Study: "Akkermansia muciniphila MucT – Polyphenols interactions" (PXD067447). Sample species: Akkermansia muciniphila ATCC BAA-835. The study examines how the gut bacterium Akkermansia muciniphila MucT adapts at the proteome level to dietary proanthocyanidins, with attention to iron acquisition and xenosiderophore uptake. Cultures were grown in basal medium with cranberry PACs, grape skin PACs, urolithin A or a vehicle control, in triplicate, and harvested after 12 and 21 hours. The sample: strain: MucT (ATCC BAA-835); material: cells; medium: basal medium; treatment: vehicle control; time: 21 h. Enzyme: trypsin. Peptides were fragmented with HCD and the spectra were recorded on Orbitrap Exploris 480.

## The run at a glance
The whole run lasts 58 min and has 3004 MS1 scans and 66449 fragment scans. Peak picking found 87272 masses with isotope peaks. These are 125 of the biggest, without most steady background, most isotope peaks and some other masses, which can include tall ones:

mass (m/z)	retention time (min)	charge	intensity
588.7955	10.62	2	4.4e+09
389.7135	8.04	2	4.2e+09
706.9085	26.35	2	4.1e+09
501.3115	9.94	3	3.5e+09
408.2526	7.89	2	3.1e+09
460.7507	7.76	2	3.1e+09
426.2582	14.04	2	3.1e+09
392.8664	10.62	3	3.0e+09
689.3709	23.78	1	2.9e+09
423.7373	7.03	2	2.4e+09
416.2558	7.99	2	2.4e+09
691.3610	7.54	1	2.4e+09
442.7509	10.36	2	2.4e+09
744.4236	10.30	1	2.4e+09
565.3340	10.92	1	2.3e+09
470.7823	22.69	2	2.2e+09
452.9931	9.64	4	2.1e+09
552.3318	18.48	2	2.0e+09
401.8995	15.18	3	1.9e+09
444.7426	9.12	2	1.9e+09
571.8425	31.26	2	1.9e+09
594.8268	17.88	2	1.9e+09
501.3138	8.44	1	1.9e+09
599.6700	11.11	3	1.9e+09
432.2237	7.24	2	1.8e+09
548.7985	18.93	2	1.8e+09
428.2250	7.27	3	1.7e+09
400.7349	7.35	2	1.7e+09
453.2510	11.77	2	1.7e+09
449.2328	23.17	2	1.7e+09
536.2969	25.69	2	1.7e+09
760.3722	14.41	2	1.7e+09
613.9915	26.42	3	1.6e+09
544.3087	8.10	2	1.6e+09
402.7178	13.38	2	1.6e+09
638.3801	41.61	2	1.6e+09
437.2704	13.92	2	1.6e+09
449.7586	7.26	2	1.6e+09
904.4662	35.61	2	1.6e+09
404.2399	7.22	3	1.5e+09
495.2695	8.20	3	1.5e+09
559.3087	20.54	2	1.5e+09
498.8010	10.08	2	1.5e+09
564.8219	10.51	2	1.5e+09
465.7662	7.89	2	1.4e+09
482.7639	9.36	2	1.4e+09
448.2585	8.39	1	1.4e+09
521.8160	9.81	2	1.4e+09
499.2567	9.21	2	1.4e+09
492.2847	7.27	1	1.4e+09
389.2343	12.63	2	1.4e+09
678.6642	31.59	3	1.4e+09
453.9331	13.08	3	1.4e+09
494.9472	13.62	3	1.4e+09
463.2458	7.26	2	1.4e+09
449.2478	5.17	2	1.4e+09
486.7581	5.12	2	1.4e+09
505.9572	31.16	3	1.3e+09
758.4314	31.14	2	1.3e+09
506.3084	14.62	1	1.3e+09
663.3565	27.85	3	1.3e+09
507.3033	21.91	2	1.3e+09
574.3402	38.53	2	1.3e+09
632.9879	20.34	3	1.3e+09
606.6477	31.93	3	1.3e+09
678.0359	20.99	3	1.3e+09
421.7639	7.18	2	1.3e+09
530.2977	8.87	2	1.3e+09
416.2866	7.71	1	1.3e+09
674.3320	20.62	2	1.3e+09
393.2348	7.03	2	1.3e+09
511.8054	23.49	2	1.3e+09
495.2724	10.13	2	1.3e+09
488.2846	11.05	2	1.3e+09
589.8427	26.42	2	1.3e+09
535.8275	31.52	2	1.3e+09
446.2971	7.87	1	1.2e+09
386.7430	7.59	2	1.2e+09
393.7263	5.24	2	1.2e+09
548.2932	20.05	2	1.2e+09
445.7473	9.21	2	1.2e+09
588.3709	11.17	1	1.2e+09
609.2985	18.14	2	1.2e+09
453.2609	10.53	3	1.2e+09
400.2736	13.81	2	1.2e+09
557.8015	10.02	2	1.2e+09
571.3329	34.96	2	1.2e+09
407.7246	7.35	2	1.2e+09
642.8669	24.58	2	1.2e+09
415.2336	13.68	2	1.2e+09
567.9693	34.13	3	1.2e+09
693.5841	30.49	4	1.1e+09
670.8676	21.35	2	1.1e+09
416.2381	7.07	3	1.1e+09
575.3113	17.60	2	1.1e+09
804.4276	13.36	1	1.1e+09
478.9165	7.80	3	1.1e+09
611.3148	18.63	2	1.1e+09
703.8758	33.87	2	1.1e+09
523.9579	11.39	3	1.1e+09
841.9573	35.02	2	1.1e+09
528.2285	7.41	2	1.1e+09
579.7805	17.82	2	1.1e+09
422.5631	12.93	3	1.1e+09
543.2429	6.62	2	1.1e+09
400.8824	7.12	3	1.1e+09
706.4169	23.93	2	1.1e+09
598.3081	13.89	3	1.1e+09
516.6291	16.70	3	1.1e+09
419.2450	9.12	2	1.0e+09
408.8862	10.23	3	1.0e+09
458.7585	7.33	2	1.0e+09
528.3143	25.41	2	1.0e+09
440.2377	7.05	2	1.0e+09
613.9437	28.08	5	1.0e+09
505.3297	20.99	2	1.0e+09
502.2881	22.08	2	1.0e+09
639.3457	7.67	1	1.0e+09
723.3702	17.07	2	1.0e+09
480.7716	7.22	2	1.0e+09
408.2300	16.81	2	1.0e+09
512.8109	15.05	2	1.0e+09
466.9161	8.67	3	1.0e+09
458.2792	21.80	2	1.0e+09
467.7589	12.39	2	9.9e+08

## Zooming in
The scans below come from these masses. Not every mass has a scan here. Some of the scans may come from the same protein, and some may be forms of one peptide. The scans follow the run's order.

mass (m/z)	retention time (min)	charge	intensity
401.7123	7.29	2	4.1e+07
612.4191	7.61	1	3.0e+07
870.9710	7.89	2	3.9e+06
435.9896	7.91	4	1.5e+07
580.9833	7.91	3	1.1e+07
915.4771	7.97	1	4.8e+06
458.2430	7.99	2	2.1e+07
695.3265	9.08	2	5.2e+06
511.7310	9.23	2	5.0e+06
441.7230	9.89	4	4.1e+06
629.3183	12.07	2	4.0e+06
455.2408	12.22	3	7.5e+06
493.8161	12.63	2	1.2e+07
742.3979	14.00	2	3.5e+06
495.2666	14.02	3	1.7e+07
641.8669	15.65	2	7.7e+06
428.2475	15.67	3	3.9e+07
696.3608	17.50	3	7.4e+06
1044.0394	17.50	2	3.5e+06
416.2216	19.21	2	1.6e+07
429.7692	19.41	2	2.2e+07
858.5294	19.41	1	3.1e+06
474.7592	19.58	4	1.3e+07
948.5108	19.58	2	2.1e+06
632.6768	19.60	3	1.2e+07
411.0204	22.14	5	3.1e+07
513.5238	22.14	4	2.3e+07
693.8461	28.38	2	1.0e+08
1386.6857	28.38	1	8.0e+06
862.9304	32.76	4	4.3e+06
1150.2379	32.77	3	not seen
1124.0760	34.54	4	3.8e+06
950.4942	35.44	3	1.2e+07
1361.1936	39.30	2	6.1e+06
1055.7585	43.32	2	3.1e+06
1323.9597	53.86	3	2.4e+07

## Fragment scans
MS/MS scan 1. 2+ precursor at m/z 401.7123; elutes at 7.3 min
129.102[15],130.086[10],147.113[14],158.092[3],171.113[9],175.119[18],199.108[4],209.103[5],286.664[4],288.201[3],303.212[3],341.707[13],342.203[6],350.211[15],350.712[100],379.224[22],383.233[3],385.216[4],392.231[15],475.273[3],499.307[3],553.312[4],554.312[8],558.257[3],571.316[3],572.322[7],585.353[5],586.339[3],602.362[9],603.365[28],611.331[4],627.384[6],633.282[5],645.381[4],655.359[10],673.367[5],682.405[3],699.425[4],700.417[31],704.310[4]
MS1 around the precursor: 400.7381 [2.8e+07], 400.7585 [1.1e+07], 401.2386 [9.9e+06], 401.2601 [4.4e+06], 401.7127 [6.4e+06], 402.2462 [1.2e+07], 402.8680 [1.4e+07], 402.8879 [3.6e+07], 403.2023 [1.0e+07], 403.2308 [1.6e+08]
Identified fragments: no ion series assigned
Possible sequences: none found

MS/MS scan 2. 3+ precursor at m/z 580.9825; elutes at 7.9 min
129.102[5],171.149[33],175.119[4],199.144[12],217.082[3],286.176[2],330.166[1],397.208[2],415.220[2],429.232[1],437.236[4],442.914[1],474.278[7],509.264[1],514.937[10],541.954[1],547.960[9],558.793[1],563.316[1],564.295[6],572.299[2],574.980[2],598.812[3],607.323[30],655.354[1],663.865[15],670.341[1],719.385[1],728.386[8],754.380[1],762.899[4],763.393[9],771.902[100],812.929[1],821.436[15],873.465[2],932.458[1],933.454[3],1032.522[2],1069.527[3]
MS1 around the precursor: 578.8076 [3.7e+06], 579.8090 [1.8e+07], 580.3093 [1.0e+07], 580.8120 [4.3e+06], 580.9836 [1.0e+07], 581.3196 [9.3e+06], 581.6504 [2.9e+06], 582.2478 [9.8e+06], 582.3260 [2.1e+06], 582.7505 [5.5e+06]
Identified fragments:
m/z 175.119: y(1)
m/z 474.278: y(4)
m/z 873.465: y(7)
m/z 437.236: y(7)^2+
m/z 558.793: y(9)^2+
m/z 607.323: y(10)^2+
m/z 663.865: y(11)^2+
m/z 728.386: y(12)^2+
m/z 771.902: y(13)^2+
m/z 514.937: y(13)^3+
m/z 821.436: y(14)^2+
m/z 547.960: y(14)^3+
m/z 199.144: b(2)
m/z 286.176: b(3)
m/z 415.220: b(4)
m/z 598.812: y(10)-NH3^2+
m/z 655.354: y(11)-NH3^2+
m/z 719.385: y(12)-H2O^2+
m/z 762.899: y(13)-H2O^2+
m/z 763.393: y(13)-NH3^2+
m/z 812.929: y(14)-NH3^2+
m/z 397.208: b(4)-H2O
m/z 171.149: a(2)
m/z 574.980: parent-H2O^3+
m/z 217.082: int(SE)
m/z 330.166: int(SEL)
m/z 429.232: int(VSEL)
Possible sequences:
  VVSELPKDRQDKNGR - 99%

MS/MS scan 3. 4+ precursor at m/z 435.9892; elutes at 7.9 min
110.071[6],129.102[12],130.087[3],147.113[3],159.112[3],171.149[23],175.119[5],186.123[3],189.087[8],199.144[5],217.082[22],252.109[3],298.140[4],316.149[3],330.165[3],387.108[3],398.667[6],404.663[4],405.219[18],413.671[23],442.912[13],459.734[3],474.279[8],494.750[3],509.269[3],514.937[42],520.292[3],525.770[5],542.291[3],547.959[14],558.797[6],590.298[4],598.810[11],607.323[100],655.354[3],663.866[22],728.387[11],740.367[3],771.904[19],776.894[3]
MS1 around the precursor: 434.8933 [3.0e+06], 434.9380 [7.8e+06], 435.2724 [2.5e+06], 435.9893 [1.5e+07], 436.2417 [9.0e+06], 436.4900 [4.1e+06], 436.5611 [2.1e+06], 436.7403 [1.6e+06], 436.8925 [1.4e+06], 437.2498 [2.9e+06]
The same neutral mass as scan 2, at another charge and at about the same time. The peaks in common include that scan's y(4), y(9)^2+, y(10)^2+, y(11)^2+, y(12)^2+, y(13)^2+, y(13)^3+ and y(14)^3+.
Identified fragments:
m/z 175.119: y(1)
m/z 474.279: y(4)
m/z 494.750: y(8)^2+
m/z 330.165: y(8)^3+
m/z 558.797: y(9)^2+
m/z 607.323: y(10)^2+
m/z 405.219: y(10)^3+
m/z 663.866: y(11)^2+
m/z 442.912: y(11)^3+
m/z 728.387: y(12)^2+
m/z 771.904: y(13)^2+
m/z 514.937: y(13)^3+
m/z 547.959: y(14)^3+
m/z 199.144: b(2)
m/z 598.810: y(10)-NH3^2+
m/z 655.354: y(11)-NH3^2+
m/z 171.149: a(2)
m/z 189.087: int(SE-CO)
m/z 217.082: int(SE)
m/z 298.140: int(VSE-H2O)
m/z 316.149: int(VSE)
m/z 740.367: int(PKDRQD)
Possible sequences:
  VVSELPKDRQDKNGR - 99%

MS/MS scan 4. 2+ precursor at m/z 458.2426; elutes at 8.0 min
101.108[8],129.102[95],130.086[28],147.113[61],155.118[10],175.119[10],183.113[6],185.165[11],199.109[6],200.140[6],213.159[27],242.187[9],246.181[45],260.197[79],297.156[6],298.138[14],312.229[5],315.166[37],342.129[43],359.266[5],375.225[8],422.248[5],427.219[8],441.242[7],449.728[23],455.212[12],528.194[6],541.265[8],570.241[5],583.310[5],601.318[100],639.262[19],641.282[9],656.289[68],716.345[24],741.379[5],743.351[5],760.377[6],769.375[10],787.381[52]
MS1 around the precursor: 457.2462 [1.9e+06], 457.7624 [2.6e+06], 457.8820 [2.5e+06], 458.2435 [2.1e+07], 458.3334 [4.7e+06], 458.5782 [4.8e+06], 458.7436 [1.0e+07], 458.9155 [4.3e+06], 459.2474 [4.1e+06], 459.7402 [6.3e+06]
Identified fragments:
m/z 147.113: y(1)
m/z 260.197: y(2)
m/z 375.225: y(3)
m/z 601.318: y(5)
m/z 716.345: y(6)
m/z 787.381: y(7)
m/z 200.140: b(2)
m/z 315.166: b(3)
m/z 541.265: b(5)
m/z 656.289: b(6)
m/z 769.375: b(7)
m/z 129.102: y(1)-H2O
m/z 130.086: y(1)-NH3
m/z 242.187: y(2)-H2O
m/z 583.310: y(5)-H2O
m/z 183.113: b(2)-NH3
m/z 297.156: b(3)-H2O
m/z 298.138: b(3)-NH3
m/z 639.262: b(6)-NH3
m/z 101.108: a(1)
m/z 741.379: a(7)
m/z 449.728: parent-NH3^2+
m/z 342.129: int(DPE)
m/z 455.212: int(PEDI)
Possible sequences:
  KADPEDIK - 99%

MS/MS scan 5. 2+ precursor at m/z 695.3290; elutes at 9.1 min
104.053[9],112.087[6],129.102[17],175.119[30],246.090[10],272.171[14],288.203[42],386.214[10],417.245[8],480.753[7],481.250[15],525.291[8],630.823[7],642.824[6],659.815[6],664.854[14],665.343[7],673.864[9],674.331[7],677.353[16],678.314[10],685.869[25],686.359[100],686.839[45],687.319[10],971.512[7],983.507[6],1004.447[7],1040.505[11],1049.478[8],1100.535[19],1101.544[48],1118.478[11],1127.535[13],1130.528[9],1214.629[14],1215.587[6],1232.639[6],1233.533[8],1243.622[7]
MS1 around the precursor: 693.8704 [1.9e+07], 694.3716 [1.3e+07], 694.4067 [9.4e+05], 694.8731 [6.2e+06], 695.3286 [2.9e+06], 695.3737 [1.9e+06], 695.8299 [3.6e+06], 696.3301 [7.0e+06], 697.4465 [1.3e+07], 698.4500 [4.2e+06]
Identified fragments:
m/z 175.119: y(1)
m/z 272.171: y(2)
m/z 386.214: y(3)
m/z 246.090: b(2)
m/z 1004.447: b(9)
m/z 1118.478: b(10)
m/z 525.291: y(4)-NH3
m/z 1040.505: y(9)-NH3
m/z 1127.535: y(10)-NH3
m/z 104.053: M immonium
m/z 112.087: R-NH3 immonium
Possible sequences:
  MNSGGC(+71.04)NIRNPR - 35%

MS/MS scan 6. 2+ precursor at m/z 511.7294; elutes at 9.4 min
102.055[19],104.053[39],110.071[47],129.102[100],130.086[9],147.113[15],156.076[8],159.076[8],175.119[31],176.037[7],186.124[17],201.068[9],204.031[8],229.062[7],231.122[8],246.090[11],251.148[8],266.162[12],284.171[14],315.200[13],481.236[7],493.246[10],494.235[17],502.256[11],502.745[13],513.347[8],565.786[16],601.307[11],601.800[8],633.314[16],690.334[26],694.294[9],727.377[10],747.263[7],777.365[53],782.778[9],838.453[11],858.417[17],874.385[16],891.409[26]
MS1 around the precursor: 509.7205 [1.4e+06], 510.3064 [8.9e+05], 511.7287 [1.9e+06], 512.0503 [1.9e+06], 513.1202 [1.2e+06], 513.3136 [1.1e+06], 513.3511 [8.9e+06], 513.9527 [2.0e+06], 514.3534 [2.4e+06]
Identified fragments:
m/z 175.119: y(1)
m/z 633.314: y(5)
m/z 690.334: y(6)
m/z 777.365: y(7)
m/z 891.409: y(8)
m/z 246.090: b(2)
m/z 874.385: y(8)-NH3
m/z 229.062: b(2)-NH3
m/z 104.053: M immonium
Possible sequences:
  MNSGGC(+71.04)NIR - 70%

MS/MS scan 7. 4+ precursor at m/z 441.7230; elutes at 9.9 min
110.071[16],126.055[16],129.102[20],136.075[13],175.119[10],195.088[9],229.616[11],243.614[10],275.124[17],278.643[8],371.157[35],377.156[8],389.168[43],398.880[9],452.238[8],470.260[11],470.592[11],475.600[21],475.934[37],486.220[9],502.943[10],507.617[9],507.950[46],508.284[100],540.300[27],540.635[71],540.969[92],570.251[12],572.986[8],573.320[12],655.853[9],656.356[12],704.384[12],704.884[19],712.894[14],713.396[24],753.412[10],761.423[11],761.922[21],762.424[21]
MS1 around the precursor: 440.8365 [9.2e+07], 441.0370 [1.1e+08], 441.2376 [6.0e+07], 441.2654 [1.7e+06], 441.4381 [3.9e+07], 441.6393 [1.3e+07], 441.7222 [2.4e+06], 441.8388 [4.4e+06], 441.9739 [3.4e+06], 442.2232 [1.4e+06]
Identified fragments:
m/z 452.238: y(8)^2+
m/z 398.880: y(10)^3+
m/z 570.251: b(6)
m/z 129.102: y(1)-H2O
m/z 110.071: H immonium
m/z 136.075: Y immonium
Possible sequences:
  DGGPKDYKTAHAYVNK - 60%

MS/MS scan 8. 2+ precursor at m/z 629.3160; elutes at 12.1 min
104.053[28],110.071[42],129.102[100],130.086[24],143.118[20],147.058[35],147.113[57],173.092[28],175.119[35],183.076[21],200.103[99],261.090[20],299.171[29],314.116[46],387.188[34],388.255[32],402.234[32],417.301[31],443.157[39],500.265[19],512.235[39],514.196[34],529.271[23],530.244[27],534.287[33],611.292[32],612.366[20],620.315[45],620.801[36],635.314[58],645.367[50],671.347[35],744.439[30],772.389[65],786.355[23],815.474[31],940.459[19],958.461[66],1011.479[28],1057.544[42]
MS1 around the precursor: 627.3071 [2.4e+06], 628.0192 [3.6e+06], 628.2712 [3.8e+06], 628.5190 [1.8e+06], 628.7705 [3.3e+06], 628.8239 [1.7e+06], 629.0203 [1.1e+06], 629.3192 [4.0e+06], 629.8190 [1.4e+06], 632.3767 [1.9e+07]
Identified fragments:
m/z 147.113: y(1)
m/z 645.367: y(5)
m/z 744.439: y(6)
m/z 815.474: y(7)
m/z 183.076: b(2)
m/z 314.116: b(3)
m/z 443.157: b(4)
m/z 514.196: b(5)
m/z 129.102: y(1)-H2O
m/z 130.086: y(1)-NH3
m/z 1057.544: y(9)-H2O
m/z 529.271: y(9)-H2O^2+
m/z 620.315: parent-H2O^2+
m/z 620.801: parent-NH3^2+
m/z 104.053: M immonium
Possible sequences:
  (-17.03)-QAMEAVKQQNK - 99%
Further peaks fit a co-eluting peptide: AQVWTHGGVSSK/2 at m/z 628.82, with b(2) 200.103, b(3) 299.171, y(6) 534.287, y(7) 671.347, y(8) 772.389

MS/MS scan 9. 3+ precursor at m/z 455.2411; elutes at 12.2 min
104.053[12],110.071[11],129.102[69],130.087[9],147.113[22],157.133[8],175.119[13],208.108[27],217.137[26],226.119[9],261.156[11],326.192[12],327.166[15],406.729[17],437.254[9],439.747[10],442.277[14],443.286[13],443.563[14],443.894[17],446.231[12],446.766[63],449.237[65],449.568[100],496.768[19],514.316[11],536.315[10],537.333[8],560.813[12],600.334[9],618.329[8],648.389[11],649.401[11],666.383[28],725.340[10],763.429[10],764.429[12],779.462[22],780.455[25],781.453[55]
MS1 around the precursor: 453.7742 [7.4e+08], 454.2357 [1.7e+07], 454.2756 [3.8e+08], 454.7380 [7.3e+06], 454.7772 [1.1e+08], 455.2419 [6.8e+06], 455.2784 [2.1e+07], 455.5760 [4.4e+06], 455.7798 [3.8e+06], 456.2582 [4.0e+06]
Identified fragments:
m/z 175.119: y(1)
m/z 536.315: y(4)
m/z 439.747: y(7)^2+
m/z 496.768: y(8)^2+
m/z 560.813: y(9)^2+
m/z 618.329: y(10)^2+
m/z 449.237: parent-H2O^3+
m/z 449.568: parent-NH3^3+
Possible sequences:
  QDKNGREFTLR - 99%

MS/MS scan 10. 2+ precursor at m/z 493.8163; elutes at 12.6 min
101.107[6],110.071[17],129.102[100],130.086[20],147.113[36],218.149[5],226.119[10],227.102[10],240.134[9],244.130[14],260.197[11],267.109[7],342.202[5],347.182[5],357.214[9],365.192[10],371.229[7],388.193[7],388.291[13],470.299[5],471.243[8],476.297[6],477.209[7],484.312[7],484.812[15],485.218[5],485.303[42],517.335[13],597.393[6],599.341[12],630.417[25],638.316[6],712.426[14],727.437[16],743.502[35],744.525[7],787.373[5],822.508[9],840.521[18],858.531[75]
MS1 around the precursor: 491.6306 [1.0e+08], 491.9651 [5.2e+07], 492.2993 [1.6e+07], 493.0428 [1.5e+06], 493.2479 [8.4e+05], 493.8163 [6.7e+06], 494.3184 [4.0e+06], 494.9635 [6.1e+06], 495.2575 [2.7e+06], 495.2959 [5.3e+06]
Identified fragments:
m/z 147.113: y(1)
m/z 260.197: y(2)
m/z 388.291: y(3)
m/z 517.335: y(4)
m/z 630.417: y(5)
m/z 743.502: y(6)
m/z 858.531: y(7)
m/z 244.130: b(2)
m/z 357.214: b(3)
m/z 470.299: b(4)
m/z 599.341: b(5)
m/z 727.437: b(6)
m/z 840.521: b(7)
m/z 129.102: y(1)-H2O
m/z 130.086: y(1)-NH3
m/z 226.119: b(2)-H2O
m/z 227.102: b(2)-NH3
m/z 822.508: b(7)-H2O
m/z 101.107: a(1)
m/z 484.812: parent-H2O^2+
m/z 485.303: parent-NH3^2+
m/z 342.202: int(DIL)
m/z 371.229: int(LEK)
m/z 471.243: int(DILE)
m/z 484.312: int(ILEK)
Possible sequences:
  KDILEKIK - 99%

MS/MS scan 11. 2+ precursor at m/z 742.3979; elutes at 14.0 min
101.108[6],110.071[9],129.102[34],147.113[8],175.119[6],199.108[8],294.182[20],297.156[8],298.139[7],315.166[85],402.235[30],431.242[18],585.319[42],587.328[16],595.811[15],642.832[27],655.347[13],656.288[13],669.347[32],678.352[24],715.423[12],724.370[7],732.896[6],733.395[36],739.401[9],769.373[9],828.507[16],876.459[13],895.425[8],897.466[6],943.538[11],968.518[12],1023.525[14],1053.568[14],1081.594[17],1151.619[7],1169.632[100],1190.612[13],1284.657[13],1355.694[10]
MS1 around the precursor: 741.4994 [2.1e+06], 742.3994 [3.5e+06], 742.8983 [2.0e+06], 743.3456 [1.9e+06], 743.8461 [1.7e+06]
Relative to scan 4, this peptide measures about 568.31 Da heavier. Shared peaks include scan 4's b(3), b(6), b(7) and y(1). Moved by the same mass: scan 4's y(2) to 828.507 (y(7) here), y(3) to 943.538 (y(8) here), y(5) to 1169.632 (y(10) here), y(6) to 1284.657 (y(11) here), y(7) to 1355.694 (y(12) here).
Identified fragments:
m/z 147.113: y(1)
m/z 294.182: y(2)
m/z 431.242: y(3)
m/z 587.328: y(5)
m/z 715.423: y(6)
m/z 828.507: y(7)
m/z 943.538: y(8)
m/z 1169.632: y(10)
m/z 585.319: y(10)^2+
m/z 1284.657: y(11)
m/z 642.832: y(11)^2+
m/z 1355.694: y(12)
m/z 678.352: y(12)^2+
m/z 315.166: b(3)
m/z 656.288: b(6)
m/z 769.373: b(7)
m/z 897.466: b(8)
m/z 1190.612: b(11)
m/z 595.811: b(11)^2+
m/z 669.347: b(12)^2+
m/z 129.102: y(1)-H2O
m/z 1151.619: y(10)-H2O
m/z 297.156: b(3)-H2O
m/z 298.139: b(3)-NH3
m/z 101.108: a(1)
m/z 733.395: parent-H2O^2+
m/z 110.071: H immonium
Possible sequences:
  KADPEDIKGVHFK - 99%

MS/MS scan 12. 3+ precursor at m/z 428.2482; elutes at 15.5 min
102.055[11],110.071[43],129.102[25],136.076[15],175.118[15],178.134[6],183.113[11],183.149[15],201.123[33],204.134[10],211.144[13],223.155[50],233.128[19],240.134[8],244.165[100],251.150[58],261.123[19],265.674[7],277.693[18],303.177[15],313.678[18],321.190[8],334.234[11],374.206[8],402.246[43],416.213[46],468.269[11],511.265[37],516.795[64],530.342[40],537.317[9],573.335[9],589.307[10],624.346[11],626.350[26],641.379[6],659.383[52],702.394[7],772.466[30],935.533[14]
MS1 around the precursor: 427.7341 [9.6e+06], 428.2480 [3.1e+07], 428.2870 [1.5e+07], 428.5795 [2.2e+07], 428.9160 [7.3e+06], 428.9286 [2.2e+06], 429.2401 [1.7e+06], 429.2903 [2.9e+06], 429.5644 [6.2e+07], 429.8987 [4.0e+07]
Identified fragments:
m/z 175.118: y(1)
m/z 303.177: y(2)
m/z 402.246: y(3)
m/z 530.342: y(4)
m/z 265.674: y(4)^2+
m/z 659.383: y(5)
m/z 772.466: y(6)
m/z 935.533: y(7)
m/z 468.269: y(7)^2+
m/z 516.795: y(8)^2+
m/z 573.335: y(9)^2+
m/z 251.150: b(2)
m/z 511.265: b(4)
m/z 624.346: b(5)
m/z 321.190: y(5)-H2O^2+
m/z 223.155: a(2)
m/z 183.149: int(LP-CO)
m/z 211.144: int(LP)
m/z 233.128: int(PY-CO)
m/z 261.123: int(PY)
m/z 374.206: int(LPY)
m/z 102.055: E immonium
m/z 110.071: H immonium
m/z 136.076: Y immonium
Possible sequences:
  HLPYIEKVQR - 99%

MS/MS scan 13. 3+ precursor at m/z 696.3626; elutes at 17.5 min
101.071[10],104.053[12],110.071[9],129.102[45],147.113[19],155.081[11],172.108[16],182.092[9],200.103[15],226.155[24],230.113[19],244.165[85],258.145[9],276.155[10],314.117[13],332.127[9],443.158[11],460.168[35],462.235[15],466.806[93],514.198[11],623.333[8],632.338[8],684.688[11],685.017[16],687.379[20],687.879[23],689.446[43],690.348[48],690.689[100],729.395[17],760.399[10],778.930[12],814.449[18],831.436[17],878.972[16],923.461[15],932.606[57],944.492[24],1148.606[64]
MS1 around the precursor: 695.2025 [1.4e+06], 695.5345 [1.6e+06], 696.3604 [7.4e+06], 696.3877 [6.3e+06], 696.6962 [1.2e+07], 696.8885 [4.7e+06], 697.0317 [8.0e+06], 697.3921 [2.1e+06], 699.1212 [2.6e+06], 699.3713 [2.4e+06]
Identified fragments:
m/z 147.113: y(1)
m/z 276.155: y(2)
m/z 462.235: y(3)
m/z 760.399: y(6)
m/z 831.436: y(7)
m/z 729.395: y(12)^2+
m/z 778.930: y(13)^2+
m/z 814.449: y(14)^2+
m/z 878.972: y(15)^2+
m/z 944.492: y(16)^2+
m/z 200.103: b(2)
m/z 129.102: y(1)-H2O
m/z 258.145: y(2)-H2O
m/z 182.092: b(2)-H2O
m/z 314.117: b(3)-NH3
m/z 443.158: b(4)-NH3
m/z 514.198: b(5)-NH3
m/z 101.071: a(1)
m/z 172.108: a(2)
m/z 690.689: parent-NH3^3+
m/z 332.127: int(AME)
m/z 104.053: M immonium
Possible sequences:
  QAMEAVKQQNKANALWEK - 99%

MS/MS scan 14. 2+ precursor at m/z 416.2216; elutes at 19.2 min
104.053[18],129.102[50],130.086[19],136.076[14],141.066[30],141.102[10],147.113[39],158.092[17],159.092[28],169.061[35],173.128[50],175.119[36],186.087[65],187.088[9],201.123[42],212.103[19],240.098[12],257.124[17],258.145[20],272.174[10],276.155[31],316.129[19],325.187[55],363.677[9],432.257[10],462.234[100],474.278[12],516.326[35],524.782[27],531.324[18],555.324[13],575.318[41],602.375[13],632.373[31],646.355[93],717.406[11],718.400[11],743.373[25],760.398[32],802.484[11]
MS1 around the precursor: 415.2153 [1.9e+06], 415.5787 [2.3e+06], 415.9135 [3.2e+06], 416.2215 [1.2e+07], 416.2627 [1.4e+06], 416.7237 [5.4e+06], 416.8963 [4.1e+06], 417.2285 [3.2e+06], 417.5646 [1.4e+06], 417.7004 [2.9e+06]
Against scan 13, this peptide measures about 1255.64 Da lighter. The peaks in common include that scan's y(1), y(2), y(3) and y(6).
Identified fragments:
m/z 147.113: y(1)
m/z 276.155: y(2)
m/z 462.234: y(3)
m/z 575.318: y(4)
m/z 646.355: y(5)
m/z 760.398: y(6)
m/z 186.087: b(2)
m/z 257.124: b(3)
m/z 129.102: y(1)-H2O
m/z 130.086: y(1)-NH3
m/z 258.145: y(2)-H2O
m/z 743.373: y(6)-NH3
m/z 169.061: b(2)-NH3
m/z 240.098: b(3)-NH3
m/z 158.092: a(2)
m/z 316.129: int(WE)
m/z 159.092: W immonium
Possible sequences:
  ANALWEK - 99%

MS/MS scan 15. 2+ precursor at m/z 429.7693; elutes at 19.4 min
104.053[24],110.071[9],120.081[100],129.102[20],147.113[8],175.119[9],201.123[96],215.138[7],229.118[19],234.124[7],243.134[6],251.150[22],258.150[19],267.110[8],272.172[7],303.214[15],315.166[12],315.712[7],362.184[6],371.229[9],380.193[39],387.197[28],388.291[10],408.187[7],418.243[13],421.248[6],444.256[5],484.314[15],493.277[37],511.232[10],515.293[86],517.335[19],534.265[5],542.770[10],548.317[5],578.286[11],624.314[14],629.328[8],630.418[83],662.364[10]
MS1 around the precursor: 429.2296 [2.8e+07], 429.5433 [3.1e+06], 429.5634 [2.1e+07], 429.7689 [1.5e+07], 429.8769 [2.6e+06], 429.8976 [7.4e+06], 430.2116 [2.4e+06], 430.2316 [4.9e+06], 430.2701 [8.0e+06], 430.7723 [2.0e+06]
Relative to scan 10, the neutral mass is about 128.09 Da lighter. Shared peaks include scan 10's y(1), y(3), y(4) and y(5). Shifted by that mass: scan 10's b(3) to 229.118 (b(2) here).
Identified fragments:
m/z 147.113: y(1)
m/z 388.291: y(3)
m/z 517.335: y(4)
m/z 630.418: y(5)
m/z 315.712: y(5)^2+
m/z 229.118: b(2)
m/z 129.102: y(1)-H2O
m/z 201.123: a(2)
m/z 371.229: int(LEK)
m/z 484.314: int(ILEK)
Possible sequences:
  DILEKIK - 95%
Further peaks fit a co-eluting peptide: LHELMFPDRK/3 at m/z 429.23, with b(2) 251.150, y(2) 303.214, b(3) 380.193, y(3) 418.243, b(4) 493.277, y(4) 515.293, b(5) 624.314, y(5) 662.364

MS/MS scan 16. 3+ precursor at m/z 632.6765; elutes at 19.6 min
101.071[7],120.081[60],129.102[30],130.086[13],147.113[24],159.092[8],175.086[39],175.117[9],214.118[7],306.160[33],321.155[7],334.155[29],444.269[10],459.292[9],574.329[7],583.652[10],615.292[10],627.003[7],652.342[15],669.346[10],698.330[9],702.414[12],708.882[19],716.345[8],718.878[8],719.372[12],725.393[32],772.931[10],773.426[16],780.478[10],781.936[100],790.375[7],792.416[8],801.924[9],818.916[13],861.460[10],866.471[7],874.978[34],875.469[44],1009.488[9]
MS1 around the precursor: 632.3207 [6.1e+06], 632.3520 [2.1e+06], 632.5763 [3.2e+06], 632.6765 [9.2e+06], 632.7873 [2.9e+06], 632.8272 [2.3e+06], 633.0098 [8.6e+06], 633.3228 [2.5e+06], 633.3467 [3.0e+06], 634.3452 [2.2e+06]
Identified fragments:
m/z 147.113: y(1)
m/z 459.292: y(4)
m/z 702.414: y(6)
m/z 444.269: y(8)^2+
m/z 725.393: y(12)^2+
m/z 781.936: y(13)^2+
m/z 874.978: y(14)^2+
m/z 583.652: y(14)^3+
m/z 334.155: b(2)
m/z 1009.488: b(7)
m/z 719.372: b(11)^2+
m/z 818.916: b(13)^2+
m/z 129.102: y(1)-H2O
m/z 130.086: y(1)-NH3
m/z 772.931: y(13)-H2O^2+
m/z 773.426: y(13)-NH3^2+
m/z 306.160: a(2)
m/z 627.003: parent-NH3^3+
m/z 101.071: Q immonium
m/z 120.081: F immonium
m/z 159.092: W immonium
Possible sequences:
  FWLYRNEGKKDQALK - 99%

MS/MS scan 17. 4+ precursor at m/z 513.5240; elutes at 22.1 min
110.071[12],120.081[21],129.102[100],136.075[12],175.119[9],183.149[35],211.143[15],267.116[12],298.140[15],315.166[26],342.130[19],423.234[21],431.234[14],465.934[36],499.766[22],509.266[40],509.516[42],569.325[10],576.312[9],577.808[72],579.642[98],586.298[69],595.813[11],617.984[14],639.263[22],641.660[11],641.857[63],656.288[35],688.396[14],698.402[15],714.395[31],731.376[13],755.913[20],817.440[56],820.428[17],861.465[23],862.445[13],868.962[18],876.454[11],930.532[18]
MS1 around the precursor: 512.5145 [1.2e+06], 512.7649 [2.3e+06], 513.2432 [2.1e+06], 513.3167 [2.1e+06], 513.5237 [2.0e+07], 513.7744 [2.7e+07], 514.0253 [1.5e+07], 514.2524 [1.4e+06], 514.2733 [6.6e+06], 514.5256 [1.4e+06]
Against scan 11, the neutral mass is about 567.29 Da heavier. The peaks in common include that scan's b(3), b(6) and b(11)^2+. Shifted by that mass, divided by the ion's charge: scan 11's y(1) to 714.395 (y(5) here), y(2) to 861.465 (y(6) here), y(10)^2+ to 868.962 (y(14)^2+ here).
Identified fragments:
m/z 175.119: y(1)
m/z 423.234: y(3)
m/z 586.298: y(4)
m/z 714.395: y(5)
m/z 861.465: y(6)
m/z 431.234: y(6)^2+
m/z 499.766: y(7)^2+
m/z 577.808: y(9)^2+
m/z 641.857: y(10)^2+
m/z 698.402: y(11)^2+
m/z 465.934: y(11)^3+
m/z 755.913: y(12)^2+
m/z 820.428: y(13)^2+
m/z 868.962: y(14)^2+
m/z 579.642: y(14)^3+
m/z 617.984: y(15)^3+
m/z 641.660: y(16)^3+
m/z 315.166: b(3)
m/z 656.288: b(6)
m/z 595.813: b(11)^2+
m/z 298.140: b(3)-NH3
m/z 639.263: b(6)-NH3
m/z 509.266: parent-NH3^4+
m/z 342.130: int(DPE)
m/z 110.071: H immonium
m/z 120.081: F immonium
m/z 136.075: Y immonium
m/z 509.516: parent-NH3^4+ isotope
Possible sequences:
  KADPEDIKGVHFKYTFR - 99%

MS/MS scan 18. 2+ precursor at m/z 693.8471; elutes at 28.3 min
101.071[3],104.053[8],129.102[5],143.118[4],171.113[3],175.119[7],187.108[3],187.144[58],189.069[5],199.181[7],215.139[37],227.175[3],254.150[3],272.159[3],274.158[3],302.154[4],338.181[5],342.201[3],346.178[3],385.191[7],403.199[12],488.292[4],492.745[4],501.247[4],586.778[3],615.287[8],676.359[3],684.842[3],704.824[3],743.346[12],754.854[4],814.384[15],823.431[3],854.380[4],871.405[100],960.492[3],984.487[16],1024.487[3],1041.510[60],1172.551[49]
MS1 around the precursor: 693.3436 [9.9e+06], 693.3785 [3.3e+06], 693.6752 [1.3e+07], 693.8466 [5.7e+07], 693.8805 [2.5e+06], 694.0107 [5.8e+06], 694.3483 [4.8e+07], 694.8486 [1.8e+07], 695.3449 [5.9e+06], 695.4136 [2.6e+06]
Identified fragments:
m/z 175.119: y(1)
m/z 338.181: y(2)
m/z 501.247: y(3)
m/z 615.287: y(4)
m/z 743.346: y(5)
m/z 814.384: y(6)
m/z 871.405: y(7)
m/z 984.487: y(8)
m/z 492.745: y(8)^2+
m/z 1041.510: y(9)
m/z 1172.551: y(10)
m/z 586.778: y(10)^2+
m/z 215.139: b(2)
m/z 346.178: b(3)
m/z 403.199: b(4)
m/z 854.380: y(7)-NH3
m/z 1024.487: y(9)-NH3
m/z 385.191: b(4)-H2O
m/z 187.144: a(2)
m/z 684.842: parent-H2O^2+
m/z 143.118: int(GI-CO)
m/z 171.113: int(GI)
m/z 189.069: int(MG)
m/z 302.154: int(LMG)
m/z 101.071: Q immonium
m/z 104.053: M immonium
Possible sequences:
  TLMGIGAQNYYR - 99%

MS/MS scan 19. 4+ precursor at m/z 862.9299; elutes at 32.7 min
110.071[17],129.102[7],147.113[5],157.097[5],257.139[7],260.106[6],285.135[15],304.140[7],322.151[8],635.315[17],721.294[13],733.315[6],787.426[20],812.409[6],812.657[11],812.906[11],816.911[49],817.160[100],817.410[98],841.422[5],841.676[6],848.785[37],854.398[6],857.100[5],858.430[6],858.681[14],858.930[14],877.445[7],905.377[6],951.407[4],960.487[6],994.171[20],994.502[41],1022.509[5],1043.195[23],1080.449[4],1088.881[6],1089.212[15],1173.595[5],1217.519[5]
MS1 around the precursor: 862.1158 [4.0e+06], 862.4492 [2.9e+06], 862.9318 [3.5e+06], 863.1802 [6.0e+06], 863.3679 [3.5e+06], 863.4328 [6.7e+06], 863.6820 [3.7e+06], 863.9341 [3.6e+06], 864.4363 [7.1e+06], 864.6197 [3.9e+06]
Identified fragments:
m/z 147.113: y(1)
m/z 635.315: y(6)
m/z 848.785: y(23)^3+
m/z 960.487: y(26)^3+
m/z 994.171: y(27)^3+
m/z 1043.195: y(28)^3+
m/z 1088.881: y(29)^3+
m/z 816.911: y(29)^4+
m/z 322.151: b(3)
m/z 905.377: b(8)
m/z 129.102: y(1)-H2O
m/z 733.315: y(7)-NH3
m/z 304.140: b(3)-H2O
m/z 157.097: a(2)
m/z 858.430: parent-H2O^4+
m/z 858.681: parent-NH3^4+
m/z 110.071: H immonium
m/z 817.160: y(29)^4+ isotope
m/z 817.410: y(29)^4+ 2nd isotope
m/z 858.930: parent-NH3^4+ isotope
m/z 994.502: y(27)^3+ isotope
m/z 1089.212: y(29)^3+ isotope
Possible sequences:
  SPHFTGYDLRPELTPTRVNVSSMLDGPGNYK - 60%

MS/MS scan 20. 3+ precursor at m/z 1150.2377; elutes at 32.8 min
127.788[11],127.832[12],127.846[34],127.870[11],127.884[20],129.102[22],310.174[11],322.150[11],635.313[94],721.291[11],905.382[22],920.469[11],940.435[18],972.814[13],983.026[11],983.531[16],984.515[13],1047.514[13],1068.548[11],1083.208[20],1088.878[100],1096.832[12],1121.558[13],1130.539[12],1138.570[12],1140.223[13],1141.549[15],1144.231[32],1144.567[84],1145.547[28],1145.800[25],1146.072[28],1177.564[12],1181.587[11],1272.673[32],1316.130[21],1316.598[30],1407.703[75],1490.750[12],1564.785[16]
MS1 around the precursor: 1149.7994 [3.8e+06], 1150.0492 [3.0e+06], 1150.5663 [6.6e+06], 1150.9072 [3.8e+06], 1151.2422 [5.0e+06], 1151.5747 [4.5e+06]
Identified fragments:
m/z 310.174: y(2)
m/z 635.313: y(6)
m/z 1272.673: y(23)^2+
m/z 1490.750: y(27)^2+
m/z 1088.878: y(29)^3+
m/z 322.150: b(3)
m/z 905.382: b(8)
m/z 1407.703: b(25)^2+
m/z 129.102: y(1)-H2O
m/z 1144.231: parent-H2O^3+
m/z 1144.567: parent-NH3^3+
Possible sequences:
  SPHFTGYDLRPELTPTRVNVSSMLDGPGNYK - 60%

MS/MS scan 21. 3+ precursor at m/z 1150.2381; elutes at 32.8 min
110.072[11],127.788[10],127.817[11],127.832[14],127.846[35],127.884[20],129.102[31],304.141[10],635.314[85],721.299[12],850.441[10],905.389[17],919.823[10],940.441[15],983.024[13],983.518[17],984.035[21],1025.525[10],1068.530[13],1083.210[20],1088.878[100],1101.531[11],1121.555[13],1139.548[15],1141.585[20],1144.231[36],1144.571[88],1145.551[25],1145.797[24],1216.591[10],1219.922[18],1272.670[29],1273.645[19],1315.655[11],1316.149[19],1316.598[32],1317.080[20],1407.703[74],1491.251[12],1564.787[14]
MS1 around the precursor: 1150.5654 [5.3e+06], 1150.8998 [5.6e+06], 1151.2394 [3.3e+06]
Identified fragments:
m/z 635.314: y(6)
m/z 1272.670: y(23)^2+
m/z 1088.878: y(29)^3+
m/z 905.389: b(8)
m/z 1407.703: b(25)^2+
m/z 129.102: y(1)-H2O
m/z 304.141: b(3)-H2O
m/z 1025.525: b(18)-H2O^2+
m/z 1144.231: parent-H2O^3+
m/z 1144.571: parent-NH3^3+
m/z 110.072: H immonium
Possible sequences:
  SPHFTGYDLRPELTPTRVNVSSMLDGPGNYK - 60%

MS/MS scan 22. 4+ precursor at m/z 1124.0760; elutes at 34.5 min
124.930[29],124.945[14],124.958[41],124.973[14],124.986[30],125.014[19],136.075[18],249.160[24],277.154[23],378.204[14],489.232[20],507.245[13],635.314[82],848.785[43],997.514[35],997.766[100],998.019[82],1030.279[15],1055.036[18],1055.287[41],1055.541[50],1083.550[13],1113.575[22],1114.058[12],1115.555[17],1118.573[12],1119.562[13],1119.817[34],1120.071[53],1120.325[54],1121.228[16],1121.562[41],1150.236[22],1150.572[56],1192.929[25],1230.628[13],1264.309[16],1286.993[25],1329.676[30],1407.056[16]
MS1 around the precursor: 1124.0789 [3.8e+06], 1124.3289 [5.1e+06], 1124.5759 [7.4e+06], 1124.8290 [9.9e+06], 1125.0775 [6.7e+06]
Identified fragments:
m/z 635.314: y(6)
m/z 848.785: y(23)^3+
m/z 1121.228: y(30)^3+
m/z 1150.236: y(31)^3+
m/z 1192.929: y(32)^3+
m/z 1230.628: y(33)^3+
m/z 1264.309: y(34)^3+
m/z 1329.676: y(36)^3+
m/z 1055.036: y(38)^4+
m/z 277.154: b(2)
m/z 378.204: b(3)
m/z 507.245: b(4)
m/z 1286.993: b(34)^3+
m/z 489.232: b(4)-H2O
m/z 249.160: a(2)
m/z 1119.562: parent-H2O^4+
m/z 1119.817: parent-NH3^4+
m/z 136.075: Y immonium
m/z 1055.287: y(38)^4+ isotope
m/z 1055.541: y(38)^4+ 2nd isotope
m/z 1120.071: parent-NH3^4+ isotope
m/z 1120.325: parent-NH3^4+ 2nd isotope
m/z 1121.562: y(30)^3+ isotope
m/z 1150.572: y(31)^3+ isotope
Possible sequences:
  YLTEPVTLKSPHFTGYDLRPELTPTRVNVSSMLDGPGNYK - 90%

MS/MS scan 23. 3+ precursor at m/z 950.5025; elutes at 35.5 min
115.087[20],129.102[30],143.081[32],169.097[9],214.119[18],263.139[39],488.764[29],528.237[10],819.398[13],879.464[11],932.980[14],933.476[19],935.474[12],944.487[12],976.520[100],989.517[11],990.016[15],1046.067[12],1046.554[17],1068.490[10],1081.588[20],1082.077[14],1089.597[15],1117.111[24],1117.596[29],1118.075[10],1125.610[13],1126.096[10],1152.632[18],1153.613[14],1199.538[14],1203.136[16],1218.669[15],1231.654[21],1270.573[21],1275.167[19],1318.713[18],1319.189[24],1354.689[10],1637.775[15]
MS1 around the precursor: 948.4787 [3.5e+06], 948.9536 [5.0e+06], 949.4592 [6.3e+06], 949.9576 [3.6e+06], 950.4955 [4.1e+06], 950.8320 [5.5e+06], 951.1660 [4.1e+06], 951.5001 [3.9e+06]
Identified fragments:
m/z 879.464: y(8)
m/z 976.520: y(9)
m/z 488.764: y(9)^2+
m/z 1089.597: y(10)
m/z 932.980: y(17)^2+
m/z 989.517: y(18)^2+
m/z 1046.067: y(19)^2+
m/z 1081.588: y(20)^2+
m/z 1117.111: y(21)^2+
m/z 1152.632: y(22)^2+
m/z 1203.136: y(23)^2+
m/z 1231.654: y(24)^2+
m/z 1275.167: y(25)^2+
m/z 1318.713: y(26)^2+
m/z 143.081: b(2)
m/z 214.119: b(3)
m/z 129.102: y(1)-H2O
m/z 528.237: b(7)-H2O
m/z 115.087: a(2)
m/z 944.487: parent-H2O^3+
m/z 933.476: y(17)^2+ isotope
m/z 990.016: y(18)^2+ isotope
Possible sequences:
  AAASSGTAAALLYGEGLQQLPPYAASSRK - 99%

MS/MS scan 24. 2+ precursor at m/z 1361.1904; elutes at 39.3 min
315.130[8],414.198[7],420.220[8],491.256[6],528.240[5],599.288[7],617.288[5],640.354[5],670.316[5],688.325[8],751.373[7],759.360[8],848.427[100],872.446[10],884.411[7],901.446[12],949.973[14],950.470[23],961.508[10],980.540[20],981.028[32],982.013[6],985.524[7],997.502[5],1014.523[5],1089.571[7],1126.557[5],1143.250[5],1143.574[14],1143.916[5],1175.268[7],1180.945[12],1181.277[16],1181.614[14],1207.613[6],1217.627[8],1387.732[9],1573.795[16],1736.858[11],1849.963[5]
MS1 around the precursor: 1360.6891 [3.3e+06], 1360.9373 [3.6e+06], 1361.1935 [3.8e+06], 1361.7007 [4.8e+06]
Identified fragments:
m/z 420.220: y(4)
m/z 491.256: y(5)
m/z 751.373: y(7)
m/z 848.427: y(8)
m/z 961.508: y(9)
m/z 1089.571: y(10)
m/z 1217.627: y(11)
m/z 1387.732: y(13)
m/z 1573.795: y(15)
m/z 1736.858: y(16)
m/z 982.013: y(18)^2+
m/z 617.288: b(8)
m/z 688.325: b(9)
m/z 759.360: b(10)
m/z 872.446: b(11)
m/z 985.524: b(12)
m/z 528.240: b(7)-H2O
m/z 670.316: b(9)-H2O
Possible sequences:
  AAASSGTAAALLYGEGLQQLPPYAASSR - 90%

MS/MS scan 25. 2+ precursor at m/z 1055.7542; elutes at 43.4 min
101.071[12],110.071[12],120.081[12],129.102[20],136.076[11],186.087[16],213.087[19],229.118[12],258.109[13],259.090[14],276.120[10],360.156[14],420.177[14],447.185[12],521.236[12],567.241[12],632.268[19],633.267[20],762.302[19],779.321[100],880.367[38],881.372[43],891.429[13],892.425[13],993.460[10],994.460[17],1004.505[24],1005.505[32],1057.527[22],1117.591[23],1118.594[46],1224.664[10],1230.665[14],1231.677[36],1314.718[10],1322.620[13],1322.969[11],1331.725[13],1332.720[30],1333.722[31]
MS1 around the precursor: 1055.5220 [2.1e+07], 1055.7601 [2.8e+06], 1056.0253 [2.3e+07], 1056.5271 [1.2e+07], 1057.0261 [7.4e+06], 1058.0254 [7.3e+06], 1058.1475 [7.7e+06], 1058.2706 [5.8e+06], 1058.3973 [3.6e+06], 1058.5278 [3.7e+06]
Identified fragments: no ion series assigned
Possible sequences: not identified
Several fragments fit a peptide of similar m/z: GKDISDQFLILTPDFSGQE/2 at m/z 1055.52, with y(2) 276.120, y(5) 567.241, y(7) 779.321, y(8) 880.367, b(9) 1004.505, b(10) 1117.591, b(11) 1230.665, b(12) 1331.725

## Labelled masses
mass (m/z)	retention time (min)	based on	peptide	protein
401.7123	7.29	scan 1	no label	-
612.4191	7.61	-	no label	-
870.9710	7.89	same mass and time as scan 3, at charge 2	VVSELPKDRQDKNGR	Glycosyl hydrolase family 98 putative carbohydrate-binding module domain-containing protein (B2UL84)
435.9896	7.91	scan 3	VVSELPKDRQDKNGR	Glycosyl hydrolase family 98 putative carbohydrate-binding module domain-containing protein (B2UL84)
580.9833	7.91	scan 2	VVSELPKDRQDKNGR	Glycosyl hydrolase family 98 putative carbohydrate-binding module domain-containing protein (B2UL84)
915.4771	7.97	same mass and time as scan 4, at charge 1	KADPEDIK	Glycosyl hydrolase family 98 putative carbohydrate-binding module domain-containing protein (B2UL84)
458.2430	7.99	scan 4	KADPEDIK	Glycosyl hydrolase family 98 putative carbohydrate-binding module domain-containing protein (B2UL84)
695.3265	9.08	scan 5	MNSGGC(+71.04)NIRNPR (only a guess)	Glycosyl hydrolase family 98 putative carbohydrate-binding module domain-containing protein (B2UL84), if the peptide is right
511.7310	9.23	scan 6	MNSGGC(+71.04)NIR (uncertain)	Glycosyl hydrolase family 98 putative carbohydrate-binding module domain-containing protein (B2UL84), if the peptide is right
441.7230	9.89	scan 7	DGGPKDYKTAHAYVNK (uncertain)	Glycosyl hydrolase family 98 putative carbohydrate-binding module domain-containing protein (B2UL84), if the peptide is right
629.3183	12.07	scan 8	(-17.03)-QAMEAVKQQNK	Glycosyl hydrolase family 98 putative carbohydrate-binding module domain-containing protein (B2UL84)
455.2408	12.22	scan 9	QDKNGREFTLR	Glycosyl hydrolase family 98 putative carbohydrate-binding module domain-containing protein (B2UL84)
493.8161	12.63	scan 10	KDILEKIK	Glycosyl hydrolase family 98 putative carbohydrate-binding module domain-containing protein (B2UL84)
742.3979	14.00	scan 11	KADPEDIKGVHFK	Glycosyl hydrolase family 98 putative carbohydrate-binding module domain-containing protein (B2UL84)
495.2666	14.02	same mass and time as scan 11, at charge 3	KADPEDIKGVHFK	Glycosyl hydrolase family 98 putative carbohydrate-binding module domain-containing protein (B2UL84)
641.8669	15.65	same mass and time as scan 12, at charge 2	HLPYIEKVQR	Glycosyl hydrolase family 98 putative carbohydrate-binding module domain-containing protein (B2UL84)
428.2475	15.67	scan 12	HLPYIEKVQR	Glycosyl hydrolase family 98 putative carbohydrate-binding module domain-containing protein (B2UL84)
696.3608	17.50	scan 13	QAMEAVKQQNKANALWEK	Glycosyl hydrolase family 98 putative carbohydrate-binding module domain-containing protein (B2UL84)
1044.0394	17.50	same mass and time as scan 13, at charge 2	QAMEAVKQQNKANALWEK	Glycosyl hydrolase family 98 putative carbohydrate-binding module domain-containing protein (B2UL84)
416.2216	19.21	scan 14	ANALWEK	Glycosyl hydrolase family 98 putative carbohydrate-binding module domain-containing protein (B2UL84)
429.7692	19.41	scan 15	DILEKIK	Glycosyl hydrolase family 98 putative carbohydrate-binding module domain-containing protein (B2UL84)
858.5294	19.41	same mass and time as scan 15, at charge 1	DILEKIK	Glycosyl hydrolase family 98 putative carbohydrate-binding module domain-containing protein (B2UL84)
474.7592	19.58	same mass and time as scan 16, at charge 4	FWLYRNEGKKDQALK	Glycosyl hydrolase family 98 putative carbohydrate-binding module domain-containing protein (B2UL84)
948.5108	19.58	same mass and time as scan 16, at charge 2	FWLYRNEGKKDQALK	Glycosyl hydrolase family 98 putative carbohydrate-binding module domain-containing protein (B2UL84)
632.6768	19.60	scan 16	FWLYRNEGKKDQALK	Glycosyl hydrolase family 98 putative carbohydrate-binding module domain-containing protein (B2UL84)
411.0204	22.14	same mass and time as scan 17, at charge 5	KADPEDIKGVHFKYTFR	Glycosyl hydrolase family 98 putative carbohydrate-binding module domain-containing protein (B2UL84)
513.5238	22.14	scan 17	KADPEDIKGVHFKYTFR	Glycosyl hydrolase family 98 putative carbohydrate-binding module domain-containing protein (B2UL84)
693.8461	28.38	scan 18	TLMGIGAQNYYR	Glycosyl hydrolase family 98 putative carbohydrate-binding module domain-containing protein (B2UL84)
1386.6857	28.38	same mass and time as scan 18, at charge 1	TLMGIGAQNYYR	Glycosyl hydrolase family 98 putative carbohydrate-binding module domain-containing protein (B2UL84)
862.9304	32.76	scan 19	SPHFTGYDLRPELTPTRVNVSSMLDGPGNYK (uncertain)	Glycosyl hydrolase family 98 putative carbohydrate-binding module domain-containing protein (B2UL84), if the peptide is right
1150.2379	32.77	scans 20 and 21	SPHFTGYDLRPELTPTRVNVSSMLDGPGNYK (uncertain)	Glycosyl hydrolase family 98 putative carbohydrate-binding module domain-containing protein (B2UL84), if the peptide is right
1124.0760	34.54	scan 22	YLTEPVTLKSPHFTGYDLRPELTPTRVNVSSMLDGPGNYK	Glycosyl hydrolase family 98 putative carbohydrate-binding module domain-containing protein (B2UL84)
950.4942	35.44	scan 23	AAASSGTAAALLYGEGLQQLPPYAASSRK	Glycosyl hydrolase family 98 putative carbohydrate-binding module domain-containing protein (B2UL84)
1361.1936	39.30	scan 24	AAASSGTAAALLYGEGLQQLPPYAASSR	Glycosyl hydrolase family 98 putative carbohydrate-binding module domain-containing protein (B2UL84)
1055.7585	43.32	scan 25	no label	-
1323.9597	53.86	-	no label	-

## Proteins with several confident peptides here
- Scans 2, 3, 4, 8, 9, 10, 11, 12, 13, 14, 15, 16, 17, 18, 22, 23 and 24: 16 peptides of Glycosyl hydrolase family 98 putative carbohydrate-binding module domain-containing protein (Amuc_0026, B2UL84). These scans cover residues 132-212, 255-269, 281-332 and 355-374 of its 405 residues. Scans 5, 6, 7, 19, 20 and 21 may belong here too.